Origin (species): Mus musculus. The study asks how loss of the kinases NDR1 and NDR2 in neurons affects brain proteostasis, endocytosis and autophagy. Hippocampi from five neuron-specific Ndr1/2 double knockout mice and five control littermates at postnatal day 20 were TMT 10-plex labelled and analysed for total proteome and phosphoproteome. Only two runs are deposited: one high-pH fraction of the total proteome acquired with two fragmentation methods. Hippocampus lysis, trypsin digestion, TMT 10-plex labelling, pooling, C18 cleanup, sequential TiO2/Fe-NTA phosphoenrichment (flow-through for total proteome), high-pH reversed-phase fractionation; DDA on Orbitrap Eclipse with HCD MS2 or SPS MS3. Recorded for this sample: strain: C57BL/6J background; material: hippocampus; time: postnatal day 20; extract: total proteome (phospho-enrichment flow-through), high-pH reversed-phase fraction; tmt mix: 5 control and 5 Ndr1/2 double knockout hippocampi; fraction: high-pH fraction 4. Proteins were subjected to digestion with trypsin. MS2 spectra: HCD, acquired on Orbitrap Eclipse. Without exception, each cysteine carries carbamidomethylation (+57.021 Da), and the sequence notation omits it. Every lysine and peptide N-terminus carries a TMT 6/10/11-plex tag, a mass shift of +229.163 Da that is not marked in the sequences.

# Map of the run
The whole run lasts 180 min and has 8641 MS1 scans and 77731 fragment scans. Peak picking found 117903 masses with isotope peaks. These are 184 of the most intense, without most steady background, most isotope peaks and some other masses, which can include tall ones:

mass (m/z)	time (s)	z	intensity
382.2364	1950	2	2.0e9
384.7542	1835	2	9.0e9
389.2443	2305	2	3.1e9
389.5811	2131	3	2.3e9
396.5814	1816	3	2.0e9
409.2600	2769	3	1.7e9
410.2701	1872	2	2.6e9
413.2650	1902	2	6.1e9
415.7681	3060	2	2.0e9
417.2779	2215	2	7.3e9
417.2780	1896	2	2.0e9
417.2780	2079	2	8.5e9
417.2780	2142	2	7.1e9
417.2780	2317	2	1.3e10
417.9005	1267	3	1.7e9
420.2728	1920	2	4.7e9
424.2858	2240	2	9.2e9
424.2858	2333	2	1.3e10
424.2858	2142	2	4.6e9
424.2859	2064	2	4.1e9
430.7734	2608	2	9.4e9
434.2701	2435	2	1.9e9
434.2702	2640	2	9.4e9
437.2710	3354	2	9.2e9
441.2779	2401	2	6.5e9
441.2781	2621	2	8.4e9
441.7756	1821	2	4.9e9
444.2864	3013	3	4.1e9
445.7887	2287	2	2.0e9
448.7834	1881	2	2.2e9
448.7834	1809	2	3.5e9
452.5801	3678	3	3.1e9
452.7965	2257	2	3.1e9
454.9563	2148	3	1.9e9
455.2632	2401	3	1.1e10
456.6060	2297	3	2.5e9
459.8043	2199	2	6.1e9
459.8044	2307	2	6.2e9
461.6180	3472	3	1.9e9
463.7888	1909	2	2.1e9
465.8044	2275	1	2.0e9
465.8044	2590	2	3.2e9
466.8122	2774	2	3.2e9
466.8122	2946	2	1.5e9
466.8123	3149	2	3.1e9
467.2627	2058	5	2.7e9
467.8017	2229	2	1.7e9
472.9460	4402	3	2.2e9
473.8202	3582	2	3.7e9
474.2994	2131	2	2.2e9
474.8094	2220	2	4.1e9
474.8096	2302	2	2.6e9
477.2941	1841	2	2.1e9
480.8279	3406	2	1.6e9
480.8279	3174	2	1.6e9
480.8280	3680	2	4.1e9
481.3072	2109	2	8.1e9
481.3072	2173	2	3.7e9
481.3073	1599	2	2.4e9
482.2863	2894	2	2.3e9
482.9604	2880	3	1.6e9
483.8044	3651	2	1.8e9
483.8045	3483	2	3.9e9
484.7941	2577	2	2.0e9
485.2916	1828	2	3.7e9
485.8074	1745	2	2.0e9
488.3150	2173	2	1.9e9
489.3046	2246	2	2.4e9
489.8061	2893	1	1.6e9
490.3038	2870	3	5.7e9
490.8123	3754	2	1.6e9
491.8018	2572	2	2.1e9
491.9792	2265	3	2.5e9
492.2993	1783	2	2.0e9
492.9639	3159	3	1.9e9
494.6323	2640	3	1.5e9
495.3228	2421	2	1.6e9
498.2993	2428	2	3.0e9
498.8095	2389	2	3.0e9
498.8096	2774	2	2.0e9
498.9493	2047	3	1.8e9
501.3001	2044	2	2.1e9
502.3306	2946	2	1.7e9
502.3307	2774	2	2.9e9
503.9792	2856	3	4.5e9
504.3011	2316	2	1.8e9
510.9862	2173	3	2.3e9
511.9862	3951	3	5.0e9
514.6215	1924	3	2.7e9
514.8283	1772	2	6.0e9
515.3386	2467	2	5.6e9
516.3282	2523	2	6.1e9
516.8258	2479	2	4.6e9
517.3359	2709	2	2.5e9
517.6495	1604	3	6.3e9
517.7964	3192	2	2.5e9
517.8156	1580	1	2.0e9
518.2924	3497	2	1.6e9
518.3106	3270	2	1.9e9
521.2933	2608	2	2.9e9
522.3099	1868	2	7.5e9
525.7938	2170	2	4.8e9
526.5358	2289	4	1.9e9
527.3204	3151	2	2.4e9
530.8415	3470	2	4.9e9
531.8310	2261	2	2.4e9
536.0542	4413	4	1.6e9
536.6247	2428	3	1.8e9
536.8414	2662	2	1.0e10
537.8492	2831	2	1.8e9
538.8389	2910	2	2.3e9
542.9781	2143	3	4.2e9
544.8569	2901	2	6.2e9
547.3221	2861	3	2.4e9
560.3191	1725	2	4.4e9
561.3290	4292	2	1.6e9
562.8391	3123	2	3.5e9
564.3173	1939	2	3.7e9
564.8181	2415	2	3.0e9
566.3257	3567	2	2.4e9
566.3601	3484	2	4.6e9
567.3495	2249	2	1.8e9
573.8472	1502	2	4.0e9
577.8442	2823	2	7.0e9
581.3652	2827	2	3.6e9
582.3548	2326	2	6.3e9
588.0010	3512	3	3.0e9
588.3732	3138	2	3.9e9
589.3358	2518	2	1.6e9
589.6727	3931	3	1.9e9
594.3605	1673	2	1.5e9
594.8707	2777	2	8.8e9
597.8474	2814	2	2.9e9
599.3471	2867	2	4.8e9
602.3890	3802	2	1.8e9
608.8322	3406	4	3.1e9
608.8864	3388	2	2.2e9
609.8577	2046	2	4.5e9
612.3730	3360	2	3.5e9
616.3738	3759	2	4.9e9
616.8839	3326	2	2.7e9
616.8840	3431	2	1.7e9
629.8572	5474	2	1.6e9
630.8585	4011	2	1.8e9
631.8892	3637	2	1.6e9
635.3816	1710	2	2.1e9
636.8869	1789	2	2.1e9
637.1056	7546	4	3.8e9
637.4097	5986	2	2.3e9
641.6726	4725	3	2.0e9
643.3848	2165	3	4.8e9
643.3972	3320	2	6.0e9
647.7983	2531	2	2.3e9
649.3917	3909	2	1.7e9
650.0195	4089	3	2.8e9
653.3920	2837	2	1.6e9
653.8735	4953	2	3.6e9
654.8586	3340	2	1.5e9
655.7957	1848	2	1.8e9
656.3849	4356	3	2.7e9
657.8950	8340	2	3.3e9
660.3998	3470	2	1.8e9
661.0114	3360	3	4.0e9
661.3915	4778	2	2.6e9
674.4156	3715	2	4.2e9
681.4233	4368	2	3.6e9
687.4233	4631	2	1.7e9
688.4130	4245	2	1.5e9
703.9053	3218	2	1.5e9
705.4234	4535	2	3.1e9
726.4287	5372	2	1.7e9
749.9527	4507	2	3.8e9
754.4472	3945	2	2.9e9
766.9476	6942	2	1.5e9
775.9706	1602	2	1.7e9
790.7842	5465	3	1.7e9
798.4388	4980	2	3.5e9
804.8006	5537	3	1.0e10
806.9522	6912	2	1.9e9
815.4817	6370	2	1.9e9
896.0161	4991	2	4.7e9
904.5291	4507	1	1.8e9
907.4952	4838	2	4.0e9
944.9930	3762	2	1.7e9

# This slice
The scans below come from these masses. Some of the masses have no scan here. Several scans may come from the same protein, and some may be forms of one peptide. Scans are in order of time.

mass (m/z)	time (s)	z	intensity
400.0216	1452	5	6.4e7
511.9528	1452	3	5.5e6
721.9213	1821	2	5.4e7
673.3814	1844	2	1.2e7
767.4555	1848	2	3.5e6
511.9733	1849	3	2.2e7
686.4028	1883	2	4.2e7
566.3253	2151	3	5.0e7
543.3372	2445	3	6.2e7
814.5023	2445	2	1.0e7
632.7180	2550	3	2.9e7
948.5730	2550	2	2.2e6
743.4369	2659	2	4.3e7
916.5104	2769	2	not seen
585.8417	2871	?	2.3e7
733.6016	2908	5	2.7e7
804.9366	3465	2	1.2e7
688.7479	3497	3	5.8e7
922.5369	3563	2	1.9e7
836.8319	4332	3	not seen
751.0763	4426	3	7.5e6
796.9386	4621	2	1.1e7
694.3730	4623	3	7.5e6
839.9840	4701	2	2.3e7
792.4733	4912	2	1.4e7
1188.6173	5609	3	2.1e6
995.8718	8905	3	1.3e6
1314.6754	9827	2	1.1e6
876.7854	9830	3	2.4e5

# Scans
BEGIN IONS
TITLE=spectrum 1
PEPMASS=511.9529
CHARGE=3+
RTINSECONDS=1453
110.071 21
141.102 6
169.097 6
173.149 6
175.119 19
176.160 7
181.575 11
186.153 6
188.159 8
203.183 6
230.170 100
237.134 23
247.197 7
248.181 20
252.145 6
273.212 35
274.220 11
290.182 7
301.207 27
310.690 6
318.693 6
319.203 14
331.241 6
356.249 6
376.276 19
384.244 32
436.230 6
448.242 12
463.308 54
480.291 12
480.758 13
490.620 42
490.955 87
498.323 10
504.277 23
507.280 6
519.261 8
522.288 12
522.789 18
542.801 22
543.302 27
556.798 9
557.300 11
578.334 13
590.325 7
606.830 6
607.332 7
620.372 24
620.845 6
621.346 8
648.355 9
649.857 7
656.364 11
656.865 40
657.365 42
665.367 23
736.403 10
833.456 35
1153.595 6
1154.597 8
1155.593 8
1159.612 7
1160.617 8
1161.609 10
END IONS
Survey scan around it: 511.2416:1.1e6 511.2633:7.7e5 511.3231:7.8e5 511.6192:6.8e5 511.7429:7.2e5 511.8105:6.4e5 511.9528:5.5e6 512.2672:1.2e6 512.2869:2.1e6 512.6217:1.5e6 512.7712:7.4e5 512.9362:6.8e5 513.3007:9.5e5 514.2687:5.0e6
Peak assignments: 376.276 is y1 +K; 463.308 is y2 +S; 578.334 is y3 +D; 665.367 is y4 +S; 736.403 is y5 +A; 833.456 is y6 +P; 301.207 is b1 +A; 448.242 is b2 +M(ox); 384.244 is b2-CH4SO; 273.212 is a1; 490.620 is precursor-CH4SO+++; 230.170 is tag ion
Potential peptides:
1. AM(ox)PRPASDSK	99%

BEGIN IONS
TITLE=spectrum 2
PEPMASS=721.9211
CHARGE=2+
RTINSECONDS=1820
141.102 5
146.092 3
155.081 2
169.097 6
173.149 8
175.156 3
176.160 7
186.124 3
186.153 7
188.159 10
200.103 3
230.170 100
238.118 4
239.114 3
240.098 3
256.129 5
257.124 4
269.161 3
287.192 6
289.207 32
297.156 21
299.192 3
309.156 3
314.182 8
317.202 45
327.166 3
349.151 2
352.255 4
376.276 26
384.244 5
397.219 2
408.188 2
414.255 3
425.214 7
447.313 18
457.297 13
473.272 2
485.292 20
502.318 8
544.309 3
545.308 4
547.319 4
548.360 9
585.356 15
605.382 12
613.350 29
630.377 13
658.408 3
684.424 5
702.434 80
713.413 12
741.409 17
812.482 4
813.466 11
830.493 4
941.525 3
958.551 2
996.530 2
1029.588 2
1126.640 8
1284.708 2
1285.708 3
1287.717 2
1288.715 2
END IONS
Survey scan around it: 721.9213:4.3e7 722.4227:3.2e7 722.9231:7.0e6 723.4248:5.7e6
Peak assignments: 376.276 is y1 +K; 447.313 is y2 +A; 548.360 is y3 +T; 605.382 is y4 +G; 702.434 is y5 +P; 830.493 is y6 +Q; 958.551 is y7 +Q; 1029.588 is y8 +A; 1126.640 is y9 +P; 317.202 is b1 +S; 414.255 is b2 +P; 485.292 is b3 +A; 613.350 is b4 +Q; 741.409 is b5 +Q; 996.530 is b8 +PGT; 684.424 is y5-H2O; 812.482 is y6-H2O; 813.466 is y6-NH3; 941.525 is y7-NH3; 289.207 is a1; 457.297 is a3; 585.356 is a4; 713.413 is precursor-NH3++; 141.102 is PA-CO internal; 155.081 is PG internal; 169.097 is PA internal; 200.103 is AQ internal; 238.118 is PGT-H2O internal; 256.129 is PGT internal; 257.124 is QQ internal; 297.156 is PAQ internal; 327.166 is PGTA internal; 425.214 is PAQQ internal; 230.170 is tag ion
Potential peptides:
1. SPAQQPGTAK	99%

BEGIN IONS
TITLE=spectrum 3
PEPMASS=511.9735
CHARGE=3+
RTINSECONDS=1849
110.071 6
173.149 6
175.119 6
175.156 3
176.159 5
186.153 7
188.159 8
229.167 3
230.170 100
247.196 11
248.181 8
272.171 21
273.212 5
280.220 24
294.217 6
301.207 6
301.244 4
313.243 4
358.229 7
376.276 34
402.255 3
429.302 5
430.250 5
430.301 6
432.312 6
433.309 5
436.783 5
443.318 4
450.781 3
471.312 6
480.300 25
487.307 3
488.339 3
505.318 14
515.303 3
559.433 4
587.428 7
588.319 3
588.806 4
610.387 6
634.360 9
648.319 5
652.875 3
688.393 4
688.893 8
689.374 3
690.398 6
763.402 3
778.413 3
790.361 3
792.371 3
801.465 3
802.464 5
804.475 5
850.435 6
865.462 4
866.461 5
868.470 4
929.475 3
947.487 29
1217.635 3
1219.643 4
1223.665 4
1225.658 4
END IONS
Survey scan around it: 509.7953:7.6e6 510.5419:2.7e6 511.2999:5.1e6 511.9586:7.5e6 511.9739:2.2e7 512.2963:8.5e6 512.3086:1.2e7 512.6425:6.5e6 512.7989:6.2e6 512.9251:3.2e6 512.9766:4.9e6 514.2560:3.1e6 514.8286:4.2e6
Peak assignments: 376.276 is y1 +K; 505.318 is y2 +E; 634.360 is y3 +E; 763.402 is y4 +E; 850.435 is y5 +S; 947.487 is y6 +P; 587.428 is b1 +K; 294.217 is b1++; 450.781 is b4++ +PSE; 515.303 is b5++ +E; 487.307 is y2-H2O; 929.475 is y6-H2O; 559.433 is a1; 230.170 is tag ion
Potential peptides:
1. KPSEEEK	99%

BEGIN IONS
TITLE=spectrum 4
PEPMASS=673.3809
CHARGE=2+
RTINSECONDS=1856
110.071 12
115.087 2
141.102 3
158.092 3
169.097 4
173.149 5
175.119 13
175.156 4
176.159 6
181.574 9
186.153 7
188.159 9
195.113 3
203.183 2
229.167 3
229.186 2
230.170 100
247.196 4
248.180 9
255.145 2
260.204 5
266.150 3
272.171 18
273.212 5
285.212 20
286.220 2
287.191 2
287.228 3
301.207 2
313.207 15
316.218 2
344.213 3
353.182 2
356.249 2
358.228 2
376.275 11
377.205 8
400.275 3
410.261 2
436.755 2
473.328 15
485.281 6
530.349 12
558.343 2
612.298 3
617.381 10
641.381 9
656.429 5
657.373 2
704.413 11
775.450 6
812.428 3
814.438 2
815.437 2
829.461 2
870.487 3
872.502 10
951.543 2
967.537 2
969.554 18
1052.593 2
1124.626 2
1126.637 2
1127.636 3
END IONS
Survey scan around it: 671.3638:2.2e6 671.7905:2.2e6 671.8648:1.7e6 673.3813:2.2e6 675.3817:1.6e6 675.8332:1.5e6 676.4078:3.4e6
Peak assignments: 376.275 is y1 +K; 473.328 is y2 +P; 530.349 is y3 +G; 617.381 is y4 +S; 704.413 is y5 +S; 775.450 is y6 +A; 872.502 is y7 +P; 436.755 is y7++; 969.554 is y8 +P; 485.281 is y8++; 377.205 is b1 +M(ox); 951.543 is y8-H2O; 410.261 is b2-CH4SO; 641.381 is precursor-CH4SO++; 266.150 is PPA internal; 353.182 is PPAS internal; 230.170 is tag ion
Potential peptides:
1. M(ox)PPASSGPK	99%

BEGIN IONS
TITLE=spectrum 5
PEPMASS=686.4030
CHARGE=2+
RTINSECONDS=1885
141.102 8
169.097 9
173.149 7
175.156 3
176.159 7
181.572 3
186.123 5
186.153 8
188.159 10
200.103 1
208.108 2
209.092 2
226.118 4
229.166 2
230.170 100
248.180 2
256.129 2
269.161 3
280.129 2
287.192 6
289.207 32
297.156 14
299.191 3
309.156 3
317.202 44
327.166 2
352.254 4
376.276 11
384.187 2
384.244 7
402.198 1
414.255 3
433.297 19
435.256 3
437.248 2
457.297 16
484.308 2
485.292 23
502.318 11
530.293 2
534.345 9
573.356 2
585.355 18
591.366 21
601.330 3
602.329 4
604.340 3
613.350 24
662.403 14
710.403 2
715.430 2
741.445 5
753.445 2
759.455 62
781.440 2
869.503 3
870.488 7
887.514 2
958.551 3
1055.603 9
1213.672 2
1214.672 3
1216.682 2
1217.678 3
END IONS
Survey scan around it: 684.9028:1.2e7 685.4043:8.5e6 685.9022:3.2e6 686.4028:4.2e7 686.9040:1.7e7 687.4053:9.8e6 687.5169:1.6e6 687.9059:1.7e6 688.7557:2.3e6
Peak assignments: 376.276 is y1 +K; 433.297 is y2 +G; 534.345 is y3 +T; 591.366 is y4 +G; 662.403 is y5 +A; 759.455 is y6 +P; 887.514 is y7 +Q; 958.551 is y8 +A; 1055.603 is y9 +P; 317.202 is b1 +S; 414.255 is b2 +P; 485.292 is b3 +A; 613.350 is b4 +Q; 710.403 is b5 +P; 781.440 is b6 +A; 573.356 is y4-H2O; 741.445 is y6-H2O; 869.503 is y7-H2O; 870.488 is y7-NH3; 435.256 is y7-H2O++; 289.207 is a1; 457.297 is a3; 585.355 is a4; 753.445 is a6; 141.102 is PA-CO internal; 169.097 is PA internal; 200.103 is AQ internal; 226.118 is QP internal; 297.156 is PAQ internal; 327.166 is PAGT internal; 384.187 is PAGTG internal; 230.170 is tag ion
Potential peptides:
1. SPAQPAGTGK	99%

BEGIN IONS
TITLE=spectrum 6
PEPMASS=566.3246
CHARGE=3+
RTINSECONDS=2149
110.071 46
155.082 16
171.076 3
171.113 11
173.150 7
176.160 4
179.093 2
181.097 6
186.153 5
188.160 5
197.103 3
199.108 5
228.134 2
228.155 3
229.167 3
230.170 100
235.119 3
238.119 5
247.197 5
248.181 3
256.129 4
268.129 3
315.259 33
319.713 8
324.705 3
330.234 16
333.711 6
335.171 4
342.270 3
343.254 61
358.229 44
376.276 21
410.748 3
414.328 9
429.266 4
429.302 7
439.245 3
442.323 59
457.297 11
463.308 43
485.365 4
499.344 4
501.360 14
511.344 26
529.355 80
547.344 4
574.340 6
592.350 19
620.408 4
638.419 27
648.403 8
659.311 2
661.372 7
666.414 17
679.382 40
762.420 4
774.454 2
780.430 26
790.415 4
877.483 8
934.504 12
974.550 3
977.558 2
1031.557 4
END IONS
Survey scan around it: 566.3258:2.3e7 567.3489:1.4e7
Peak assignments: 376.276 is y1 +K; 463.308 is y2 +S; 592.350 is y3 +E; 679.382 is y4 +S; 780.430 is y5 +T; 877.483 is y6 +P; 439.245 is y6++; 934.504 is y7 +G; 1031.557 is y8 +P; 343.254 is b1 +I; 442.323 is b2 +V; 529.355 is b3 +S; 666.414 is b4 +H; 333.711 is b4++; 410.748 is b6++ +PG; 574.340 is y3-H2O; 661.372 is y4-H2O; 762.420 is y5-H2O; 511.344 is b3-H2O; 648.403 is b4-H2O; 324.705 is b4-H2O++; 315.259 is a1; 414.328 is a2; 501.360 is a3; 638.419 is a4; 155.082 is PG internal; 171.113 is PT-CO internal; 181.097 is PT-H2O internal; 199.108 is PT internal; 235.119 is HP internal; 238.119 is GPT-H2O internal; 256.129 is GPT internal; 110.071 is imm H; 230.170 is tag ion
Potential peptides:
1. IVSHPGPTSESK	99%

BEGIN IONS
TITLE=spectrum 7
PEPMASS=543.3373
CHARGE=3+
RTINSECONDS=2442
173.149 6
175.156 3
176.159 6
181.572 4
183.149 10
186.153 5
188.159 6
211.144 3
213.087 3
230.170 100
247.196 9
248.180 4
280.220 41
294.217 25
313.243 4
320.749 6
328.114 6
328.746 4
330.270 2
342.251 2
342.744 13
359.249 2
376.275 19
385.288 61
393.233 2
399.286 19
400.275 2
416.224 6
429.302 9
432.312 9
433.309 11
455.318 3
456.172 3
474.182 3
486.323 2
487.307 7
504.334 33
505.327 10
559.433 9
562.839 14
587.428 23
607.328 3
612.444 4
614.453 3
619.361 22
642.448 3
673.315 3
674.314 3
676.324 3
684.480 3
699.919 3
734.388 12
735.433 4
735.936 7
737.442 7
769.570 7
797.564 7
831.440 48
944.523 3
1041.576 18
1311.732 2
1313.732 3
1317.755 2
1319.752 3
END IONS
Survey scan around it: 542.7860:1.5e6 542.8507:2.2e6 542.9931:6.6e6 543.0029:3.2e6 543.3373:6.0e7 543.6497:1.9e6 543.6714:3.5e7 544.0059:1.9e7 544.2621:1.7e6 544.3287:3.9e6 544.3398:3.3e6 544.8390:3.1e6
Peak assignments: 376.275 is y1 +K; 504.334 is y2 +Q; 619.361 is y3 +D; 734.388 is y4 +D; 831.440 is y5 +P; 416.224 is y5++; 944.523 is y6 +I; 1041.576 is y7 +P; 587.428 is b1 +K; 294.217 is b1++; 684.480 is b2 +P; 342.744 is b2++; 797.564 is b3 +I; 399.286 is b3++; 505.327 is b5++ +PD; 562.839 is b6++ +D; 359.249 is y1-NH3; 486.323 is y2-H2O; 487.307 is y2-NH3; 559.433 is a1; 769.570 is a3; 183.149 is PI-CO internal; 211.144 is PI internal; 213.087 is PD internal; 328.114 is PDD internal; 456.172 is PDDQ internal; 230.170 is tag ion
Potential peptides:
1. KPIPDDQK	99%

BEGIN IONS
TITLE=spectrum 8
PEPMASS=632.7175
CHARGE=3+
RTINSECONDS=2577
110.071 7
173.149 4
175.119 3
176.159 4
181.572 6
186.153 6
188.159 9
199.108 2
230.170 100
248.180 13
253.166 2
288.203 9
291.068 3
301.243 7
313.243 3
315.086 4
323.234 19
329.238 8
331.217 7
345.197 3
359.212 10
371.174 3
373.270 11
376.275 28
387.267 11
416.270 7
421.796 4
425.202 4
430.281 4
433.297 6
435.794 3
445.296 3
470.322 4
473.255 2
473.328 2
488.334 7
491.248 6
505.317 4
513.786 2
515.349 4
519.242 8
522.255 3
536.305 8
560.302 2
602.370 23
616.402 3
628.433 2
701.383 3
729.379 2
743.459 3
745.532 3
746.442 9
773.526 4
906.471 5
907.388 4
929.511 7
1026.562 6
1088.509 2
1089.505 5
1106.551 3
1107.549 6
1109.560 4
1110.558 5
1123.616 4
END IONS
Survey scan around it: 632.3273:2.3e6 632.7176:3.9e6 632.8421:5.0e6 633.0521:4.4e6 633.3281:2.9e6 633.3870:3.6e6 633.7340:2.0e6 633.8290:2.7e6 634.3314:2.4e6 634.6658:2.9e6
Peak assignments: 376.275 is y1 +K; 505.317 is y2 +E; 253.166 is y2++; 602.370 is y3 +P; 929.511 is y6 +PTE; 1026.562 is y7 +P; 513.786 is y7++; 1123.616 is y8 +P; 329.238 is b1 +V; 416.270 is b2 +S; 773.526 is b3 +K; 387.267 is b3++; 435.794 is b4++ +P; 301.243 is a1; 745.532 is a3; 425.202 is PPTE internal; 522.255 is PPPTE internal; 230.170 is tag ion
Potential peptides:
1. VSKPPPTEPEK	99%

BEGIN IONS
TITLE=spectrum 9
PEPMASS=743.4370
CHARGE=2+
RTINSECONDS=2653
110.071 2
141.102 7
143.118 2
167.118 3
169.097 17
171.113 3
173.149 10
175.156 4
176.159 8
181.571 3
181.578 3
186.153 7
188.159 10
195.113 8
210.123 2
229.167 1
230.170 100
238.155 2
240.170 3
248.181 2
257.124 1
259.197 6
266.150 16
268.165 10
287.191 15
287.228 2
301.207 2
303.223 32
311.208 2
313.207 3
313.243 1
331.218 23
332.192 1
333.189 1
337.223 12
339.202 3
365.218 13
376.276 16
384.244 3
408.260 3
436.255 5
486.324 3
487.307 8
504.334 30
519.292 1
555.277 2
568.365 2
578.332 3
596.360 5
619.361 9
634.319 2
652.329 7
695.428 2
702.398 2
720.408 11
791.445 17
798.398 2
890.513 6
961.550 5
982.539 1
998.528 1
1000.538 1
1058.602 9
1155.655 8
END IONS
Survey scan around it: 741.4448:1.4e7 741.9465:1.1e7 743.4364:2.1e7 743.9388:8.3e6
Peak assignments: 376.276 is y1 +K; 504.334 is y2 +Q; 619.361 is y3 +D; 720.408 is y4 +T; 791.445 is y5 +A; 890.513 is y6 +V; 961.550 is y7 +A; 1058.602 is y8 +P; 1155.655 is y9 +P; 578.332 is y9++; 331.218 is b1 +T; 596.360 is b4 +PPA; 695.428 is b5 +V; 982.539 is b8 +ATD; 486.324 is y2-H2O; 487.307 is y2-NH3; 702.398 is y4-H2O; 303.223 is a1; 568.365 is a4; 266.150 is PPA internal; 268.165 is PAV internal; 339.202 is PAVA internal; 365.218 is PPAV internal; 436.255 is PPAVA internal; 555.277 is PAVATD internal; 230.170 is tag ion
Potential peptides:
1. TPPAVATDQK	99%

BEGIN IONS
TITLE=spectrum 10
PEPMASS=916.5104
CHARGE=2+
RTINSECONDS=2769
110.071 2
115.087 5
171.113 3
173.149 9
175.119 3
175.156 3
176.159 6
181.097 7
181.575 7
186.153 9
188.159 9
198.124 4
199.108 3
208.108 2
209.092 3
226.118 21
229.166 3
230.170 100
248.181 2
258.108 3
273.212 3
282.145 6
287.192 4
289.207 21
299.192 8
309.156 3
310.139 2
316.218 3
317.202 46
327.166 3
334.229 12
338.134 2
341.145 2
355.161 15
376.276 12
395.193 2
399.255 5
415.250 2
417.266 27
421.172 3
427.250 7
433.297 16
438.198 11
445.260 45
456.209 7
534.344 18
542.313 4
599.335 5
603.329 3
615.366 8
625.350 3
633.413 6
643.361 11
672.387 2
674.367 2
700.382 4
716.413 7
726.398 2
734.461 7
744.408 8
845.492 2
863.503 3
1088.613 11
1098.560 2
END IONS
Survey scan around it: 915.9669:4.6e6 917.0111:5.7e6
Peak assignments: 376.276 is y1 +K; 433.297 is y2 +G; 534.344 is y3 +T; 633.413 is y4 +V; 734.461 is y5 +T; 863.503 is y6 +E; 1088.613 is y8 +PQ; 317.202 is b1 +S; 445.260 is b2 +Q; 542.313 is b3 +P; 643.361 is b4 +T; 744.408 is b5 +T; 1098.560 is b8 +PQE; 845.492 is y6-H2O; 427.250 is b2-H2O; 625.350 is b4-H2O; 726.398 is b5-H2O; 289.207 is a1; 417.266 is a2; 615.366 is a4; 716.413 is a5; 171.113 is PT-CO internal; 181.097 is PT-H2O internal; 198.124 is QP-CO internal; 199.108 is PT internal; 226.118 is QP internal; 258.108 is QE internal; 309.156 is QPT-H2O internal; 327.166 is QPT internal; 355.161 is PQE internal; 456.209 is TPQE internal; 230.170 is tag ion
Potential peptides:
1. SQPTTPQETVTGK	99%

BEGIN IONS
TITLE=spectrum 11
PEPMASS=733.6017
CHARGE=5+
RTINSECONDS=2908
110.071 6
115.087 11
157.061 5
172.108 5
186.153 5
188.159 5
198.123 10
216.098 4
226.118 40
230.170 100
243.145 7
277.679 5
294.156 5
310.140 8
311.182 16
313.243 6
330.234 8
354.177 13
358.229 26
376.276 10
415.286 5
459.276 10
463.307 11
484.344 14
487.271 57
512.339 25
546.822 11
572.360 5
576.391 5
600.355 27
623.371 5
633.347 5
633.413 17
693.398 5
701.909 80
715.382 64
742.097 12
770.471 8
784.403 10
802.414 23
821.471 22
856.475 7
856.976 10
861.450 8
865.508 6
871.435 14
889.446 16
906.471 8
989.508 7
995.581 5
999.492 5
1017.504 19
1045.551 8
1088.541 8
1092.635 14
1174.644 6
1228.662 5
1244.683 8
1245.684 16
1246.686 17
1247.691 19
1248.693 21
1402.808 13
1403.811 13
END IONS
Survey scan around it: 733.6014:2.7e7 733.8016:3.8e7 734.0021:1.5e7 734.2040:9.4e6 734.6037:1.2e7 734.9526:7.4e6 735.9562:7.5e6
Peak assignments: 376.276 is y1 +K; 463.307 is y2 +S; 576.391 is y3 +L; 633.413 is y4 +G; 770.471 is y5 +H; 995.581 is y7 +PQ; 1092.635 is y8 +P; 546.822 is y8++; 1402.808 is y11 +PGR; 701.909 is y11++; 856.475 is y14++ +PPD; 358.229 is b1 +Q; 487.271 is b2 +E; 600.355 is b3 +L; 715.382 is b4 +D; 802.414 is b5 +S; 889.446 is b6 +S; 1017.504 is b7 +Q; 1088.541 is b8 +A; 693.398 is y11-NH3++; 784.403 is b5-H2O; 871.435 is b6-H2O; 999.492 is b7-H2O; 330.234 is a1; 459.276 is a2; 572.360 is a3; 861.450 is a6; 989.508 is a7; 198.123 is PQ-CO internal; 216.098 is SQ internal; 226.118 is PQ internal; 310.140 is PPD internal; 311.182 is PGR internal; 354.177 is PQQ internal; 415.286 is GK internal; 512.339 is PGK internal; 633.347 is PGRPPQ internal; 821.471 is PGKPPD internal; 865.508 is PQQPGK internal; 110.071 is imm H; 230.170 is tag ion; 856.976 is y14++ 13C; 1403.811 is y11 13C
Potential peptides:
1. QELDSSQAPQQPGKPPDPGRPPQHGLSK	99%

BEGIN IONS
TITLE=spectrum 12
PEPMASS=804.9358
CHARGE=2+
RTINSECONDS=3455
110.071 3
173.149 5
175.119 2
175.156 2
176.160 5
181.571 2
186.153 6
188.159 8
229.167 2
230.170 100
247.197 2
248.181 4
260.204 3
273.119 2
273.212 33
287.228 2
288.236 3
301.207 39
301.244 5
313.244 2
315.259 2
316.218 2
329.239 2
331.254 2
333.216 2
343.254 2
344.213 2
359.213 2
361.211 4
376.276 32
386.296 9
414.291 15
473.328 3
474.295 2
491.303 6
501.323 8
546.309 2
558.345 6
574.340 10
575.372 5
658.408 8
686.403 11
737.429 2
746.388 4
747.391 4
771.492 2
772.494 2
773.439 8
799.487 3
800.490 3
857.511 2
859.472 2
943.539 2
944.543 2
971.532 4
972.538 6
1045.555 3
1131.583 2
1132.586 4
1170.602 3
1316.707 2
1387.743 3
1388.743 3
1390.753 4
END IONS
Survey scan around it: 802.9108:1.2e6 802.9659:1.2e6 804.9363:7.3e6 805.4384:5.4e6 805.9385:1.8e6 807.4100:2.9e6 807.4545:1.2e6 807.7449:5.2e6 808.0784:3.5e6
Peak assignments: 376.276 is y1 +K; 491.303 is y2 +D; 301.207 is b1 +A; 414.291 is b2 +I; 501.323 is b3 +S; 558.345 is b4 +G; 686.403 is b5 +Q; 799.487 is b6 +L; 971.532 is b8 +GD; 574.340 is y3-CH4SO; 746.388 is y5-CH4SO; 859.472 is y6-CH4SO; 1131.583 is y9-CH4SO; 273.212 is a1; 386.296 is a2; 473.328 is a3; 658.408 is a5; 771.492 is a6; 943.539 is a8; 273.119 is SGQ internal; 230.170 is tag ion
Potential peptides:
1. AISGQLGDM(ox)DK	99%

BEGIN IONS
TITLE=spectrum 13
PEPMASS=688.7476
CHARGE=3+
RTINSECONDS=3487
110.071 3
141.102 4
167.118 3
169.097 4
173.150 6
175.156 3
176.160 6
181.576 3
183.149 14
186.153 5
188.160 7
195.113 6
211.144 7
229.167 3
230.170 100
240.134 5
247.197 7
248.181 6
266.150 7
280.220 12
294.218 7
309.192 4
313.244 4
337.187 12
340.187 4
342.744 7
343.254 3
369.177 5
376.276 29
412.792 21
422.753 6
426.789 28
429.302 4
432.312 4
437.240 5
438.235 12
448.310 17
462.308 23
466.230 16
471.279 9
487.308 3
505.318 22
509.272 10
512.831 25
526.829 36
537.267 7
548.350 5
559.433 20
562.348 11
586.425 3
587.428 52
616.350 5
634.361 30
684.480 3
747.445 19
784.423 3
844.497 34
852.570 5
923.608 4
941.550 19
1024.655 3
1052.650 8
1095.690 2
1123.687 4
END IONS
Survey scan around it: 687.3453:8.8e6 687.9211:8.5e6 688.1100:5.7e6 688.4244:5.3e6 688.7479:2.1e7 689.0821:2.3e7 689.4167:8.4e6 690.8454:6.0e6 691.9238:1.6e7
Peak assignments: 376.276 is y1 +K; 505.318 is y2 +E; 634.361 is y3 +E; 747.445 is y4 +L; 844.497 is y5 +P; 422.753 is y5++; 941.550 is y6 +P; 471.279 is y6++; 587.428 is b1 +K; 294.218 is b1++; 684.480 is b2 +P; 342.744 is b2++; 852.570 is b4 +PA; 426.789 is b4++; 923.608 is b5 +A; 462.308 is b5++; 1052.650 is b6 +E; 526.829 is b6++; 1123.687 is b7 +A; 562.348 is b7++; 487.308 is y2-H2O; 616.350 is y3-H2O; 559.433 is a1; 1024.655 is a6; 1095.690 is a7; 141.102 is PA-CO internal; 167.118 is PP-CO internal; 169.097 is PA internal; 183.149 is PL-CO internal; 195.113 is PP internal; 211.144 is PL internal; 240.134 is PAA internal; 266.150 is PPA internal; 337.187 is PPAA internal; 340.187 is PLE internal; 369.177 is PAAE internal; 437.240 is PPLE internal; 466.230 is PPAAE internal; 537.267 is PPAAEA internal; 230.170 is tag ion
Potential peptides:
1. KPPAAEAPPLEEK	99%

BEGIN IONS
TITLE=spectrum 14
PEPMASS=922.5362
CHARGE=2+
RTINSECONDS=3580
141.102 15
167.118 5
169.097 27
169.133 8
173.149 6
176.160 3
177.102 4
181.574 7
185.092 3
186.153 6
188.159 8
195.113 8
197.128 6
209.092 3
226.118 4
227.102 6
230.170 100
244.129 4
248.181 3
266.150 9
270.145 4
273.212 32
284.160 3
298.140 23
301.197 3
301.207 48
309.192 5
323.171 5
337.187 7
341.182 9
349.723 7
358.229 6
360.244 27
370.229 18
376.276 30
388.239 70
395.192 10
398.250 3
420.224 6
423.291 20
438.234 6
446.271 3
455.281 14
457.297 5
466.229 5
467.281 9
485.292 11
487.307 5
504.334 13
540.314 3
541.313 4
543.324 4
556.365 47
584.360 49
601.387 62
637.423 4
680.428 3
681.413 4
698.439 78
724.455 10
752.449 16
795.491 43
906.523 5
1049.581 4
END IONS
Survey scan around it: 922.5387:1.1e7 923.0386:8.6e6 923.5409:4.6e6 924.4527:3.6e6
Peak assignments: 376.276 is y1 +K; 504.334 is y2 +Q; 601.387 is y3 +P; 698.439 is y4 +P; 795.491 is y5 +P; 301.207 is b1 +A; 388.239 is b2 +S; 485.292 is b3 +P; 584.360 is b4 +V; 681.413 is b5 +P; 752.449 is b6 +A; 1049.581 is b9 +PAE; 487.307 is y2-NH3; 680.428 is y4-H2O; 906.523 is y6-H2O; 370.229 is b2-H2O; 467.281 is b3-H2O; 273.212 is a1; 360.244 is a2; 457.297 is a3; 556.365 is a4; 724.455 is a6; 141.102 is PA-CO internal; 167.118 is PP-CO internal; 169.097 is PA internal; 169.133 is PV-CO internal; 185.092 is SP internal; 195.113 is PP internal; 197.128 is PV internal; 209.092 is EP-H2O internal; 226.118 is PQ internal; 227.102 is EP internal; 266.150 is PAP internal; 284.160 is SPV internal; 298.140 is PAE internal; 323.171 is PPQ internal; 337.187 is PAPA internal; 395.192 is PAEP internal; 420.224 is PPPQ internal; 466.229 is PAPAE internal; 230.170 is tag ion
Potential peptides:
1. ASPVPAPAEPPPQK	99%

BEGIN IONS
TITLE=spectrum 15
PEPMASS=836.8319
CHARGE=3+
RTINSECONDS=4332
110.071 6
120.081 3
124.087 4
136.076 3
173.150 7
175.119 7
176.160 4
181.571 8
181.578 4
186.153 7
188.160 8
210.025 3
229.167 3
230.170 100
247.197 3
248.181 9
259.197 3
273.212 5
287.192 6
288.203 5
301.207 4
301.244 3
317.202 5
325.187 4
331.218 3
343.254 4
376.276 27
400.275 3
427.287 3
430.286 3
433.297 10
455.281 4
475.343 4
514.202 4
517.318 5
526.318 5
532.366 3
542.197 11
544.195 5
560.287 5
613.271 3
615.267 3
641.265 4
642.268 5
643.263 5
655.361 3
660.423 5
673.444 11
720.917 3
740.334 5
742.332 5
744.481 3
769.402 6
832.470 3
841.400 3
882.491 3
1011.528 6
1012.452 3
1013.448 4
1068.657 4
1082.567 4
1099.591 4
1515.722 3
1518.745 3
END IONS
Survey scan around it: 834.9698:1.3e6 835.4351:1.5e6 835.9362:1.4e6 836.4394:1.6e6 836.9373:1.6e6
Peak assignments: 376.276 is y1 +K; 475.343 is y2 +V; 673.444 is y4 +PT; 744.481 is y5 +A; 1068.657 is y8 +PVQ; 287.192 is b1 +G; 455.281 is b3 +PA; 526.318 is b4 +A; 655.361 is b5 +E; 769.402 is b6 +N; 882.491 is b7 +L; 1011.528 is b8 +E; 1082.567 is b9 +A; 259.197 is a1; 427.287 is a3; 325.187 is PVQ internal; 230.170 is tag ion
Potential peptides:
1. GPAAENLEAKPVQAPTVK selected as M+1	99%

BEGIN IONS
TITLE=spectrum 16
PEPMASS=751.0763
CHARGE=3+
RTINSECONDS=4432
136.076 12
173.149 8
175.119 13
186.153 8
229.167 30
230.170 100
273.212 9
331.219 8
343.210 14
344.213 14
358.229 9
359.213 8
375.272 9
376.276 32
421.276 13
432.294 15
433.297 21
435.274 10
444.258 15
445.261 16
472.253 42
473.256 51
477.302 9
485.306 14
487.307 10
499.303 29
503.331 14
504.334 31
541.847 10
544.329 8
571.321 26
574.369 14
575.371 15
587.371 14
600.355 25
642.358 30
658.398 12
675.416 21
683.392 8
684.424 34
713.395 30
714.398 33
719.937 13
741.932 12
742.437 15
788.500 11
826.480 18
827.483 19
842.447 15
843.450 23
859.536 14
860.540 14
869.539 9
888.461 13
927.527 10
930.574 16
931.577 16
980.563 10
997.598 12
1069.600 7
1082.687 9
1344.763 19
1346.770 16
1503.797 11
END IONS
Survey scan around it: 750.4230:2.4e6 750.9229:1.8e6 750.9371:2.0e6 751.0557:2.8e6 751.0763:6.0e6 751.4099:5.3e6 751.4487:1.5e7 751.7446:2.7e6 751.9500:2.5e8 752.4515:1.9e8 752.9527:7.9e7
Peak assignments: 376.276 is y1 +K; 504.334 is y2 +Q; 869.539 is b5; 435.274 is b5++; 997.598 is b6 +Q; 499.303 is b6++; 1503.797 is b10; 487.307 is y2-NH3; 587.371 is y3-CH4SO; 684.424 is y4-CH4SO; 980.563 is b6-NH3; 136.076 is imm Y; 230.170 is tag ion
Potential peptides:
1. IRLQEQIYDDPM(ox)QK	90%
Apparently also in the isolation window: NEVAALTAAGK (2+), giving 433.297 is y2; 473.256 is b2; 575.371 is y4; 714.398 is b5; 827.483 is b6; 860.540 is y7; 931.577 is y8

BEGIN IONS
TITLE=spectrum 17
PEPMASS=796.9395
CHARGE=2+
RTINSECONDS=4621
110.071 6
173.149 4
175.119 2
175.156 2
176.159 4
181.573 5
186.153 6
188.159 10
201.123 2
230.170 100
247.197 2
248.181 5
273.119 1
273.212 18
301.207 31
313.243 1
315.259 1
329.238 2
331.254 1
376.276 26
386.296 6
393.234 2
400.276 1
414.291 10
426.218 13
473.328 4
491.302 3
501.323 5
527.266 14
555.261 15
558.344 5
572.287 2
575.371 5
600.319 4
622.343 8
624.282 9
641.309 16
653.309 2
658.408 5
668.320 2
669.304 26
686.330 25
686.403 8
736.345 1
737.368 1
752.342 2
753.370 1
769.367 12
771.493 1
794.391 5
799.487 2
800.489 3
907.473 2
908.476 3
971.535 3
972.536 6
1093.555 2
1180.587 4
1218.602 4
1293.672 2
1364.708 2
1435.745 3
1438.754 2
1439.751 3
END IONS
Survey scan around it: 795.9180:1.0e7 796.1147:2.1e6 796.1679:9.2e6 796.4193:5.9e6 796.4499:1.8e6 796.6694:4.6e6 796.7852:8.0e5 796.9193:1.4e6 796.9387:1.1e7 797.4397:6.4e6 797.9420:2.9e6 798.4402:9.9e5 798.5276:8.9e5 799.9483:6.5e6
Relative to scan 12, this peptide measures about 15.99 Da lighter. The peaks in common include scan 12's b2, b3, b4, b5, b6, b8, y1 and y2.
Peak assignments: 376.276 is y1 +K; 491.302 is y2 +D; 622.343 is y3 +M; 737.368 is y4 +D; 794.391 is y5 +G; 907.473 is y6 +L; 301.207 is b1 +A; 414.291 is b2 +I; 501.323 is b3 +S; 558.344 is b4 +G; 686.403 is b5 +Q; 799.487 is b6 +L; 971.535 is b8 +GD; 273.212 is a1; 386.296 is a2; 473.328 is a3; 658.408 is a5; 771.493 is a6; 273.119 is SGQ internal; 230.170 is tag ion
Potential peptides:
1. AISGQLGDMDK	99%

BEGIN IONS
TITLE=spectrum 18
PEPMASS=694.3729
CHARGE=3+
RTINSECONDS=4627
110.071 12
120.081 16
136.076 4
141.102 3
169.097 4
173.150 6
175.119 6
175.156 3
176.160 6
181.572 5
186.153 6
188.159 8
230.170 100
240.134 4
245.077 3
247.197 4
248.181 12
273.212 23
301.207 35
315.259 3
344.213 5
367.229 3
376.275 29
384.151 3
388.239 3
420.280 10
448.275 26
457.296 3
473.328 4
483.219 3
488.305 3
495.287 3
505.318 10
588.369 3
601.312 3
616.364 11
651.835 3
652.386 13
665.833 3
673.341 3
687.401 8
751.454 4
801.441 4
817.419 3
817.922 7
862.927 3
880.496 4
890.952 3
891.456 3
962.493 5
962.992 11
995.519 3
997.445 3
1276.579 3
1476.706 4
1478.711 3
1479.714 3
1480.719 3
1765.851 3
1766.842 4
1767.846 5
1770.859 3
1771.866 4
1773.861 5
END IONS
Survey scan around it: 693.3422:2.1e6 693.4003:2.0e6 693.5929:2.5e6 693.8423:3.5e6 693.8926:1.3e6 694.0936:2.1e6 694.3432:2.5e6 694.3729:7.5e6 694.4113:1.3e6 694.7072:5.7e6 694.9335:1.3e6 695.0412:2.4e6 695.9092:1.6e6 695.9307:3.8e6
Peak assignments: 376.275 is y1 +K; 505.318 is y2 +E; 652.386 is y3 +F; 751.454 is y4 +V; 880.496 is y5 +E; 995.519 is y6 +D; 817.419 is y12++; 890.952 is y13++ +F; 301.207 is b1 +A; 448.275 is b2 +F; 616.364 is b4 +PA; 687.401 is b5 +A; 801.441 is b6 +N; 601.312 is b9++ +ERD; 665.833 is b10++ +E; 367.229 is y4-H2O++; 273.212 is a1; 420.280 is a2; 588.369 is a4; 141.102 is PA-CO internal; 169.097 is PA internal; 240.134 is PAA internal; 245.077 is DE internal; 483.219 is PAANE internal; 120.081 is imm F; 230.170 is tag ion; 891.456 is y13++ 13C
Potential peptides:
1. AFPAANERDEVFEK	99%

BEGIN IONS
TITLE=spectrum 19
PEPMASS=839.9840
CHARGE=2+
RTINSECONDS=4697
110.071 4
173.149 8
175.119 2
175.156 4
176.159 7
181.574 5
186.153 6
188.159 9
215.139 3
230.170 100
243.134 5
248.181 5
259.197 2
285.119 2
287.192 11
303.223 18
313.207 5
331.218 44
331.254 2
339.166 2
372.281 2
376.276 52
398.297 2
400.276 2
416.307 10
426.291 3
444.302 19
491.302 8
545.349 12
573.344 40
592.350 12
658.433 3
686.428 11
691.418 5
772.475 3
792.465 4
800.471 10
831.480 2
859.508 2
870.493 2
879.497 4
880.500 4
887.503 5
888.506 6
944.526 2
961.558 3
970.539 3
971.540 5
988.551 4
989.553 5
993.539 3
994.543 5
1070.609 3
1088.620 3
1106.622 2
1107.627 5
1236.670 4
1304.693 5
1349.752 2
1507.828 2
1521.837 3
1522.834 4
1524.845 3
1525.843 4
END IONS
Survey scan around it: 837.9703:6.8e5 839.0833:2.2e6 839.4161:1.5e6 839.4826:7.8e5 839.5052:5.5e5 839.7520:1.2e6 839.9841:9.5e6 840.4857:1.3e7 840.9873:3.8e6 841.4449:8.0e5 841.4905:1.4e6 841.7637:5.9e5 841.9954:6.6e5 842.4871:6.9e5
Peak assignments: 376.276 is y1 +K; 491.302 is y2 +D; 592.350 is y3 +T; 691.418 is y4 +V; 792.465 is y5 +T; 879.497 is y6 +S; 993.539 is y7 +N; 1106.622 is y8 +L; 331.218 is b1 +T; 444.302 is b2 +I; 573.344 is b3 +E; 686.428 is b4 +L; 800.471 is b5 +N; 887.503 is b6 +S; 988.551 is b7 +T; 1088.620 is y8-H2O; 426.291 is b2-H2O; 970.539 is b7-H2O; 303.223 is a1; 416.307 is a2; 545.349 is a3; 658.433 is a4; 772.475 is a5; 859.508 is a6; 215.139 is IE-CO internal; 243.134 is IE internal; 230.170 is tag ion; 880.500 is y6 13C; 989.553 is b7 13C
Potential peptides:
1. TIELNSTVTDK	99%

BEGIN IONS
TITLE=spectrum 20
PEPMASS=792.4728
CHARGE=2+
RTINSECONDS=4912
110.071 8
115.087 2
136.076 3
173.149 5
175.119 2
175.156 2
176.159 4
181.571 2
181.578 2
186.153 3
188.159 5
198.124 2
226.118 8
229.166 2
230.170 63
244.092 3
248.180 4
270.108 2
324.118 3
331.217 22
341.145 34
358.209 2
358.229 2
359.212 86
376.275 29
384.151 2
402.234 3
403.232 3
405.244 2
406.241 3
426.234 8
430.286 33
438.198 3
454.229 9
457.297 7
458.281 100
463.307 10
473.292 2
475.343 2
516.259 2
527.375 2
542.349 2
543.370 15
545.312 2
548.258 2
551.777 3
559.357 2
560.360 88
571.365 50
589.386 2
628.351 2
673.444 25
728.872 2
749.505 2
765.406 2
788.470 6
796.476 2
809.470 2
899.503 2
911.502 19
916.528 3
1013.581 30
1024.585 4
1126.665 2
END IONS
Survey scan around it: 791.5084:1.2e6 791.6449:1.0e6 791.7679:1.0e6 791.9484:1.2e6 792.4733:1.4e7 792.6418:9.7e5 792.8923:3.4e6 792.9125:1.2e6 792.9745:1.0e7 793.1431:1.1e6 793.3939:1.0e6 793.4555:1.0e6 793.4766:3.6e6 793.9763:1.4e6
Peak assignments: 376.275 is y1 +K; 463.307 is y2 +S; 560.360 is y3 +P; 673.444 is y4 +I; 788.470 is y5 +D; 916.528 is y6 +Q; 1013.581 is y7 +P; 1126.665 is y8 +I; 359.212 is b1 +E; 458.281 is b2 +V; 571.365 is b3 +I; 796.476 is b5 +PQ; 911.502 is b6 +D; 1024.585 is b7 +I; 542.349 is y3-H2O; 899.503 is y6-NH3; 331.217 is a1; 430.286 is a2; 543.370 is a3; 198.124 is PQ-CO internal; 226.118 is PQ internal; 244.092 is QD internal; 341.145 is PQD internal; 454.229 is IPQD internal; 230.170 is tag ion
Potential peptides:
1. EVIPQDIPSK	99%

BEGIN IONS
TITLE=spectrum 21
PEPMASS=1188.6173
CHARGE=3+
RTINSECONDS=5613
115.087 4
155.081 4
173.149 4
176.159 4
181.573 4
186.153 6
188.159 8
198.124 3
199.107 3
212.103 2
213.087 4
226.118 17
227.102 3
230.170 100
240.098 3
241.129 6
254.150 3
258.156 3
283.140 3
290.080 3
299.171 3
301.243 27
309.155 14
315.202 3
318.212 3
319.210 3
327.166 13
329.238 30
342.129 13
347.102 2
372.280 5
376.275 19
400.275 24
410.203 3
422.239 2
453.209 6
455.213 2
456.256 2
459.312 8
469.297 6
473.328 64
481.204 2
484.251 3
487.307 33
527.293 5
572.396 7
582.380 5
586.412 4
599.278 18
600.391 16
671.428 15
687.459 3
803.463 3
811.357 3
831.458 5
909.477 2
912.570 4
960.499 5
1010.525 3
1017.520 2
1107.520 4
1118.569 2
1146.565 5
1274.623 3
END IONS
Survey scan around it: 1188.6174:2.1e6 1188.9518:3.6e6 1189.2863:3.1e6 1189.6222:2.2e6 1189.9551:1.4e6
Peak assignments: 376.275 is y1 +K; 473.328 is y2 +P; 586.412 is y3 +L; 687.459 is y4 +T; 912.570 is y6 +PQ; 329.238 is b1 +V; 400.275 is b2 +A; 487.307 is b3 +S; 600.391 is b4 +L; 671.428 is b5 +A; 831.458 is b6 +C; 960.499 is b7 +E; 1017.520 is b8 +G; 1146.565 is b9 +E; 1274.623 is b10 +Q; 469.297 is b3-H2O; 582.380 is b4-H2O; 301.243 is a1; 372.280 is a2; 459.312 is a3; 572.396 is a4; 803.463 is a6; 1118.569 is a9; 155.081 is PG internal; 198.124 is QP-CO internal; 199.107 is TP internal; 213.087 is PD internal; 226.118 is QP internal; 227.102 is PE internal; 258.156 is TR internal; 290.080 is CE internal; 309.155 is TPQ-H2O internal; 327.166 is TPQ internal; 342.129 is PED internal; 347.102 is CEG internal; 455.213 is PEDL internal; 484.251 is TRPE internal; 230.170 is tag ion
Potential peptides:
1. VASLACEGEQQPDTRPEDLPGATPQTLPK	99%

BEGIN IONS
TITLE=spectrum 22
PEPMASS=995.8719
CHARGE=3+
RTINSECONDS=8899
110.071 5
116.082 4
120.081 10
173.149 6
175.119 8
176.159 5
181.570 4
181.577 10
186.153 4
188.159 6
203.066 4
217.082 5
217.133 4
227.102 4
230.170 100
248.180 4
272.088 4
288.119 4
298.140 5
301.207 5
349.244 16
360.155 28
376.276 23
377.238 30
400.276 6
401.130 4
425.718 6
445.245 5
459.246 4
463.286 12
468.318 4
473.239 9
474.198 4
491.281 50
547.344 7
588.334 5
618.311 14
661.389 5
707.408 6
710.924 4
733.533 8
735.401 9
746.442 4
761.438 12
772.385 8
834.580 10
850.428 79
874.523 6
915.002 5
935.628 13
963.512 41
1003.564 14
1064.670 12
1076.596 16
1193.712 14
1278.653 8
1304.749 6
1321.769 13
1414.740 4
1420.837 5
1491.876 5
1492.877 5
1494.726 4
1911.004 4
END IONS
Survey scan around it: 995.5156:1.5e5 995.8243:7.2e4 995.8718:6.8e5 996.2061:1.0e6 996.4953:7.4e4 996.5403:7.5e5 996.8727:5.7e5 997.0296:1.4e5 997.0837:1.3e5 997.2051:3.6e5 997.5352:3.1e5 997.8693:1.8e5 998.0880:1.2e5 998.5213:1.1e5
Peak assignments: 376.276 is y1 +K; 733.533 is y2 +K; 834.580 is y3 +T; 935.628 is y4 +T; 468.318 is y4++; 1064.670 is y5 +E; 1193.712 is y6 +E; 1321.769 is y7 +Q; 661.389 is y7++; 1420.837 is y8 +V; 710.924 is y8++; 1491.876 is y9 +A; 746.442 is y9++; 377.238 is b1 +F; 491.281 is b2 +N; 588.334 is b3 +P; 735.401 is b4 +F; 850.428 is b5 +D; 963.512 is b6 +L; 1076.596 is b7 +I; 1278.653 is b9 +SD; 1494.726 is b11 +SE; 1304.749 is y7-NH3; 349.244 is a1; 463.286 is a2; 707.408 is a4; 203.066 is SD internal; 217.082 is SE internal; 288.119 is SEA internal; 360.155 is PFD internal; 473.239 is PFDL internal; 474.198 is NPFD internal; 120.081 is imm F; 230.170 is tag ion; 1492.877 is y9 13C
Potential peptides:
1. FNPFDLISDSEAVQEETTKK	99%

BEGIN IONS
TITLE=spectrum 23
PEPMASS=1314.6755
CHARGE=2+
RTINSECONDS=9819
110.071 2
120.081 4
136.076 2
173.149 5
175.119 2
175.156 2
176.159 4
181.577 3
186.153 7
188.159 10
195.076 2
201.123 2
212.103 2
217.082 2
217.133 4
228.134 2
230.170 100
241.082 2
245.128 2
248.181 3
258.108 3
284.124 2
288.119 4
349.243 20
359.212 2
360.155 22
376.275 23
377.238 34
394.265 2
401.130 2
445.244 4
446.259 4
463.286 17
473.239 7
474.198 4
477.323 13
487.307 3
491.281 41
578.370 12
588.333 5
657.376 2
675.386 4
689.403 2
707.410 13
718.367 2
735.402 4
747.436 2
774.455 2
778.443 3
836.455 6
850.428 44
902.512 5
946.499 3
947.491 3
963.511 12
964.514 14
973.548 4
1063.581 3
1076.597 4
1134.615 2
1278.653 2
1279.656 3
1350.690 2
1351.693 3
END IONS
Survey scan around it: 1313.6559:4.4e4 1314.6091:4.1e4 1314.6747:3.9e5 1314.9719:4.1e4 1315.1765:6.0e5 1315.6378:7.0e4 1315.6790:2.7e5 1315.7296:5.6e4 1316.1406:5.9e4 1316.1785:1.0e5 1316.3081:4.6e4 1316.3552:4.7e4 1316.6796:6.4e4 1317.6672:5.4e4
Against scan 22, this peptide measures about 357.26 Da lighter. Recurring here: that scan's b2, b3, b4, b5, b6, b7, b9 and y1. Moved by the same mass: that scan's y3 to 477.323 (y2 here), y4 to 578.370 (y3 here), y5 to 707.410 (y4 here), y6 to 836.455 (y5 here), y7 to 964.514 (y6 here).
Peak assignments: 376.275 is y1 +K; 477.323 is y2 +T; 578.370 is y3 +T; 707.410 is y4 +E; 836.455 is y5 +E; 964.514 is y6 +Q; 1063.581 is y7 +V; 1134.615 is y8 +A; 1350.690 is y10 +SE; 377.238 is b1 +F; 491.281 is b2 +N; 588.333 is b3 +P; 735.402 is b4 +F; 850.428 is b5 +D; 963.511 is b6 +L; 1076.597 is b7 +I; 1278.653 is b9 +SD; 689.403 is y4-H2O; 349.243 is a1; 463.286 is a2; 201.123 is IS internal; 212.103 is NP internal; 217.082 is SE internal; 217.133 is PF-CO internal; 228.134 is VQ internal; 245.128 is PF internal; 258.108 is QE internal; 288.119 is SEA internal; 360.155 is PFD internal; 473.239 is PFDL internal; 474.198 is NPFD internal; 120.081 is imm F; 230.170 is tag ion; 1279.656 is b9 13C; 1351.693 is y10 13C
Potential peptides:
1. FNPFDLISDSEAVQEETTK	99%

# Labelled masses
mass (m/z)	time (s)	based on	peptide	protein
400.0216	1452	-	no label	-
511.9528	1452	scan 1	AM(ox)PRPASDSK	Pclo
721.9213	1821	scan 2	SPAQQPGTAK	Pclo
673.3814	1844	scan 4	M(ox)PPASSGPK	Pclo
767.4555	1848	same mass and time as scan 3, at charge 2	KPSEEEK	Pclo
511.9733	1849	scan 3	KPSEEEK	Pclo
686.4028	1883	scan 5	SPAQPAGTGK	Pclo
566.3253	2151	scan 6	IVSHPGPTSESK	Pclo
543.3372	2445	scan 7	KPIPDDQK	Pclo
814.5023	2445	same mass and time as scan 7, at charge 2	KPIPDDQK	Pclo
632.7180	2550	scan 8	VSKPPPTEPEK	Pclo
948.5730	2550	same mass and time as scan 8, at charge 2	VSKPPPTEPEK	Pclo
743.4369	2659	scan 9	TPPAVATDQK	Pclo
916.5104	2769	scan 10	SQPTTPQETVTGK	Pclo
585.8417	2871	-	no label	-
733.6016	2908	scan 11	QELDSSQAPQQPGKPPDPGRPPQHGLSK	Pclo
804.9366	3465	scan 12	AISGQLGDM(ox)DK	Pclo
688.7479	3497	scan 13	KPPAAEAPPLEEK	Pclo
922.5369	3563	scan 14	ASPVPAPAEPPPQK	Pclo
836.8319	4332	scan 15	GPAAENLEAKPVQAPTVK selected as M+1	Pclo
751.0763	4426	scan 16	IRLQEQIYDDPM(ox)QK	Pclo
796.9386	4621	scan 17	AISGQLGDMDK	Pclo
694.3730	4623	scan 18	AFPAANERDEVFEK	Pclo
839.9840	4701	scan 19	TIELNSTVTDK	Pclo
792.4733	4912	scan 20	EVIPQDIPSK	Pclo
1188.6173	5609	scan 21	VASLACEGEQQPDTRPEDLPGATPQTLPK	Pclo
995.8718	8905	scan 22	FNPFDLISDSEAVQEETTKK	Pclo
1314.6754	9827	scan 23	FNPFDLISDSEAVQEETTK	Pclo
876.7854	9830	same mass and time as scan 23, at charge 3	FNPFDLISDSEAVQEETTK	Pclo

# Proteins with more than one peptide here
- Scans 1, 2, 3, 4, 5, 6, 7, 8, 9, 10, 11, 12, 13, 14, 15, 16, 17, 18, 19, 20, 21, 22 and 23: 22 peptides of Protein piccolo (Pclo, Q9QYX7). These scans cover residues 82-109, 170-189, 225-234, 289-298, 345-354, 763-784, 856-868, 940-957, 970-980, 1052-1085, 1120-1129, 1147-1153, 1163-1183, 1217-1245, 1604-1614, 1865-1878 and 1928-1941 of its 5068 residues.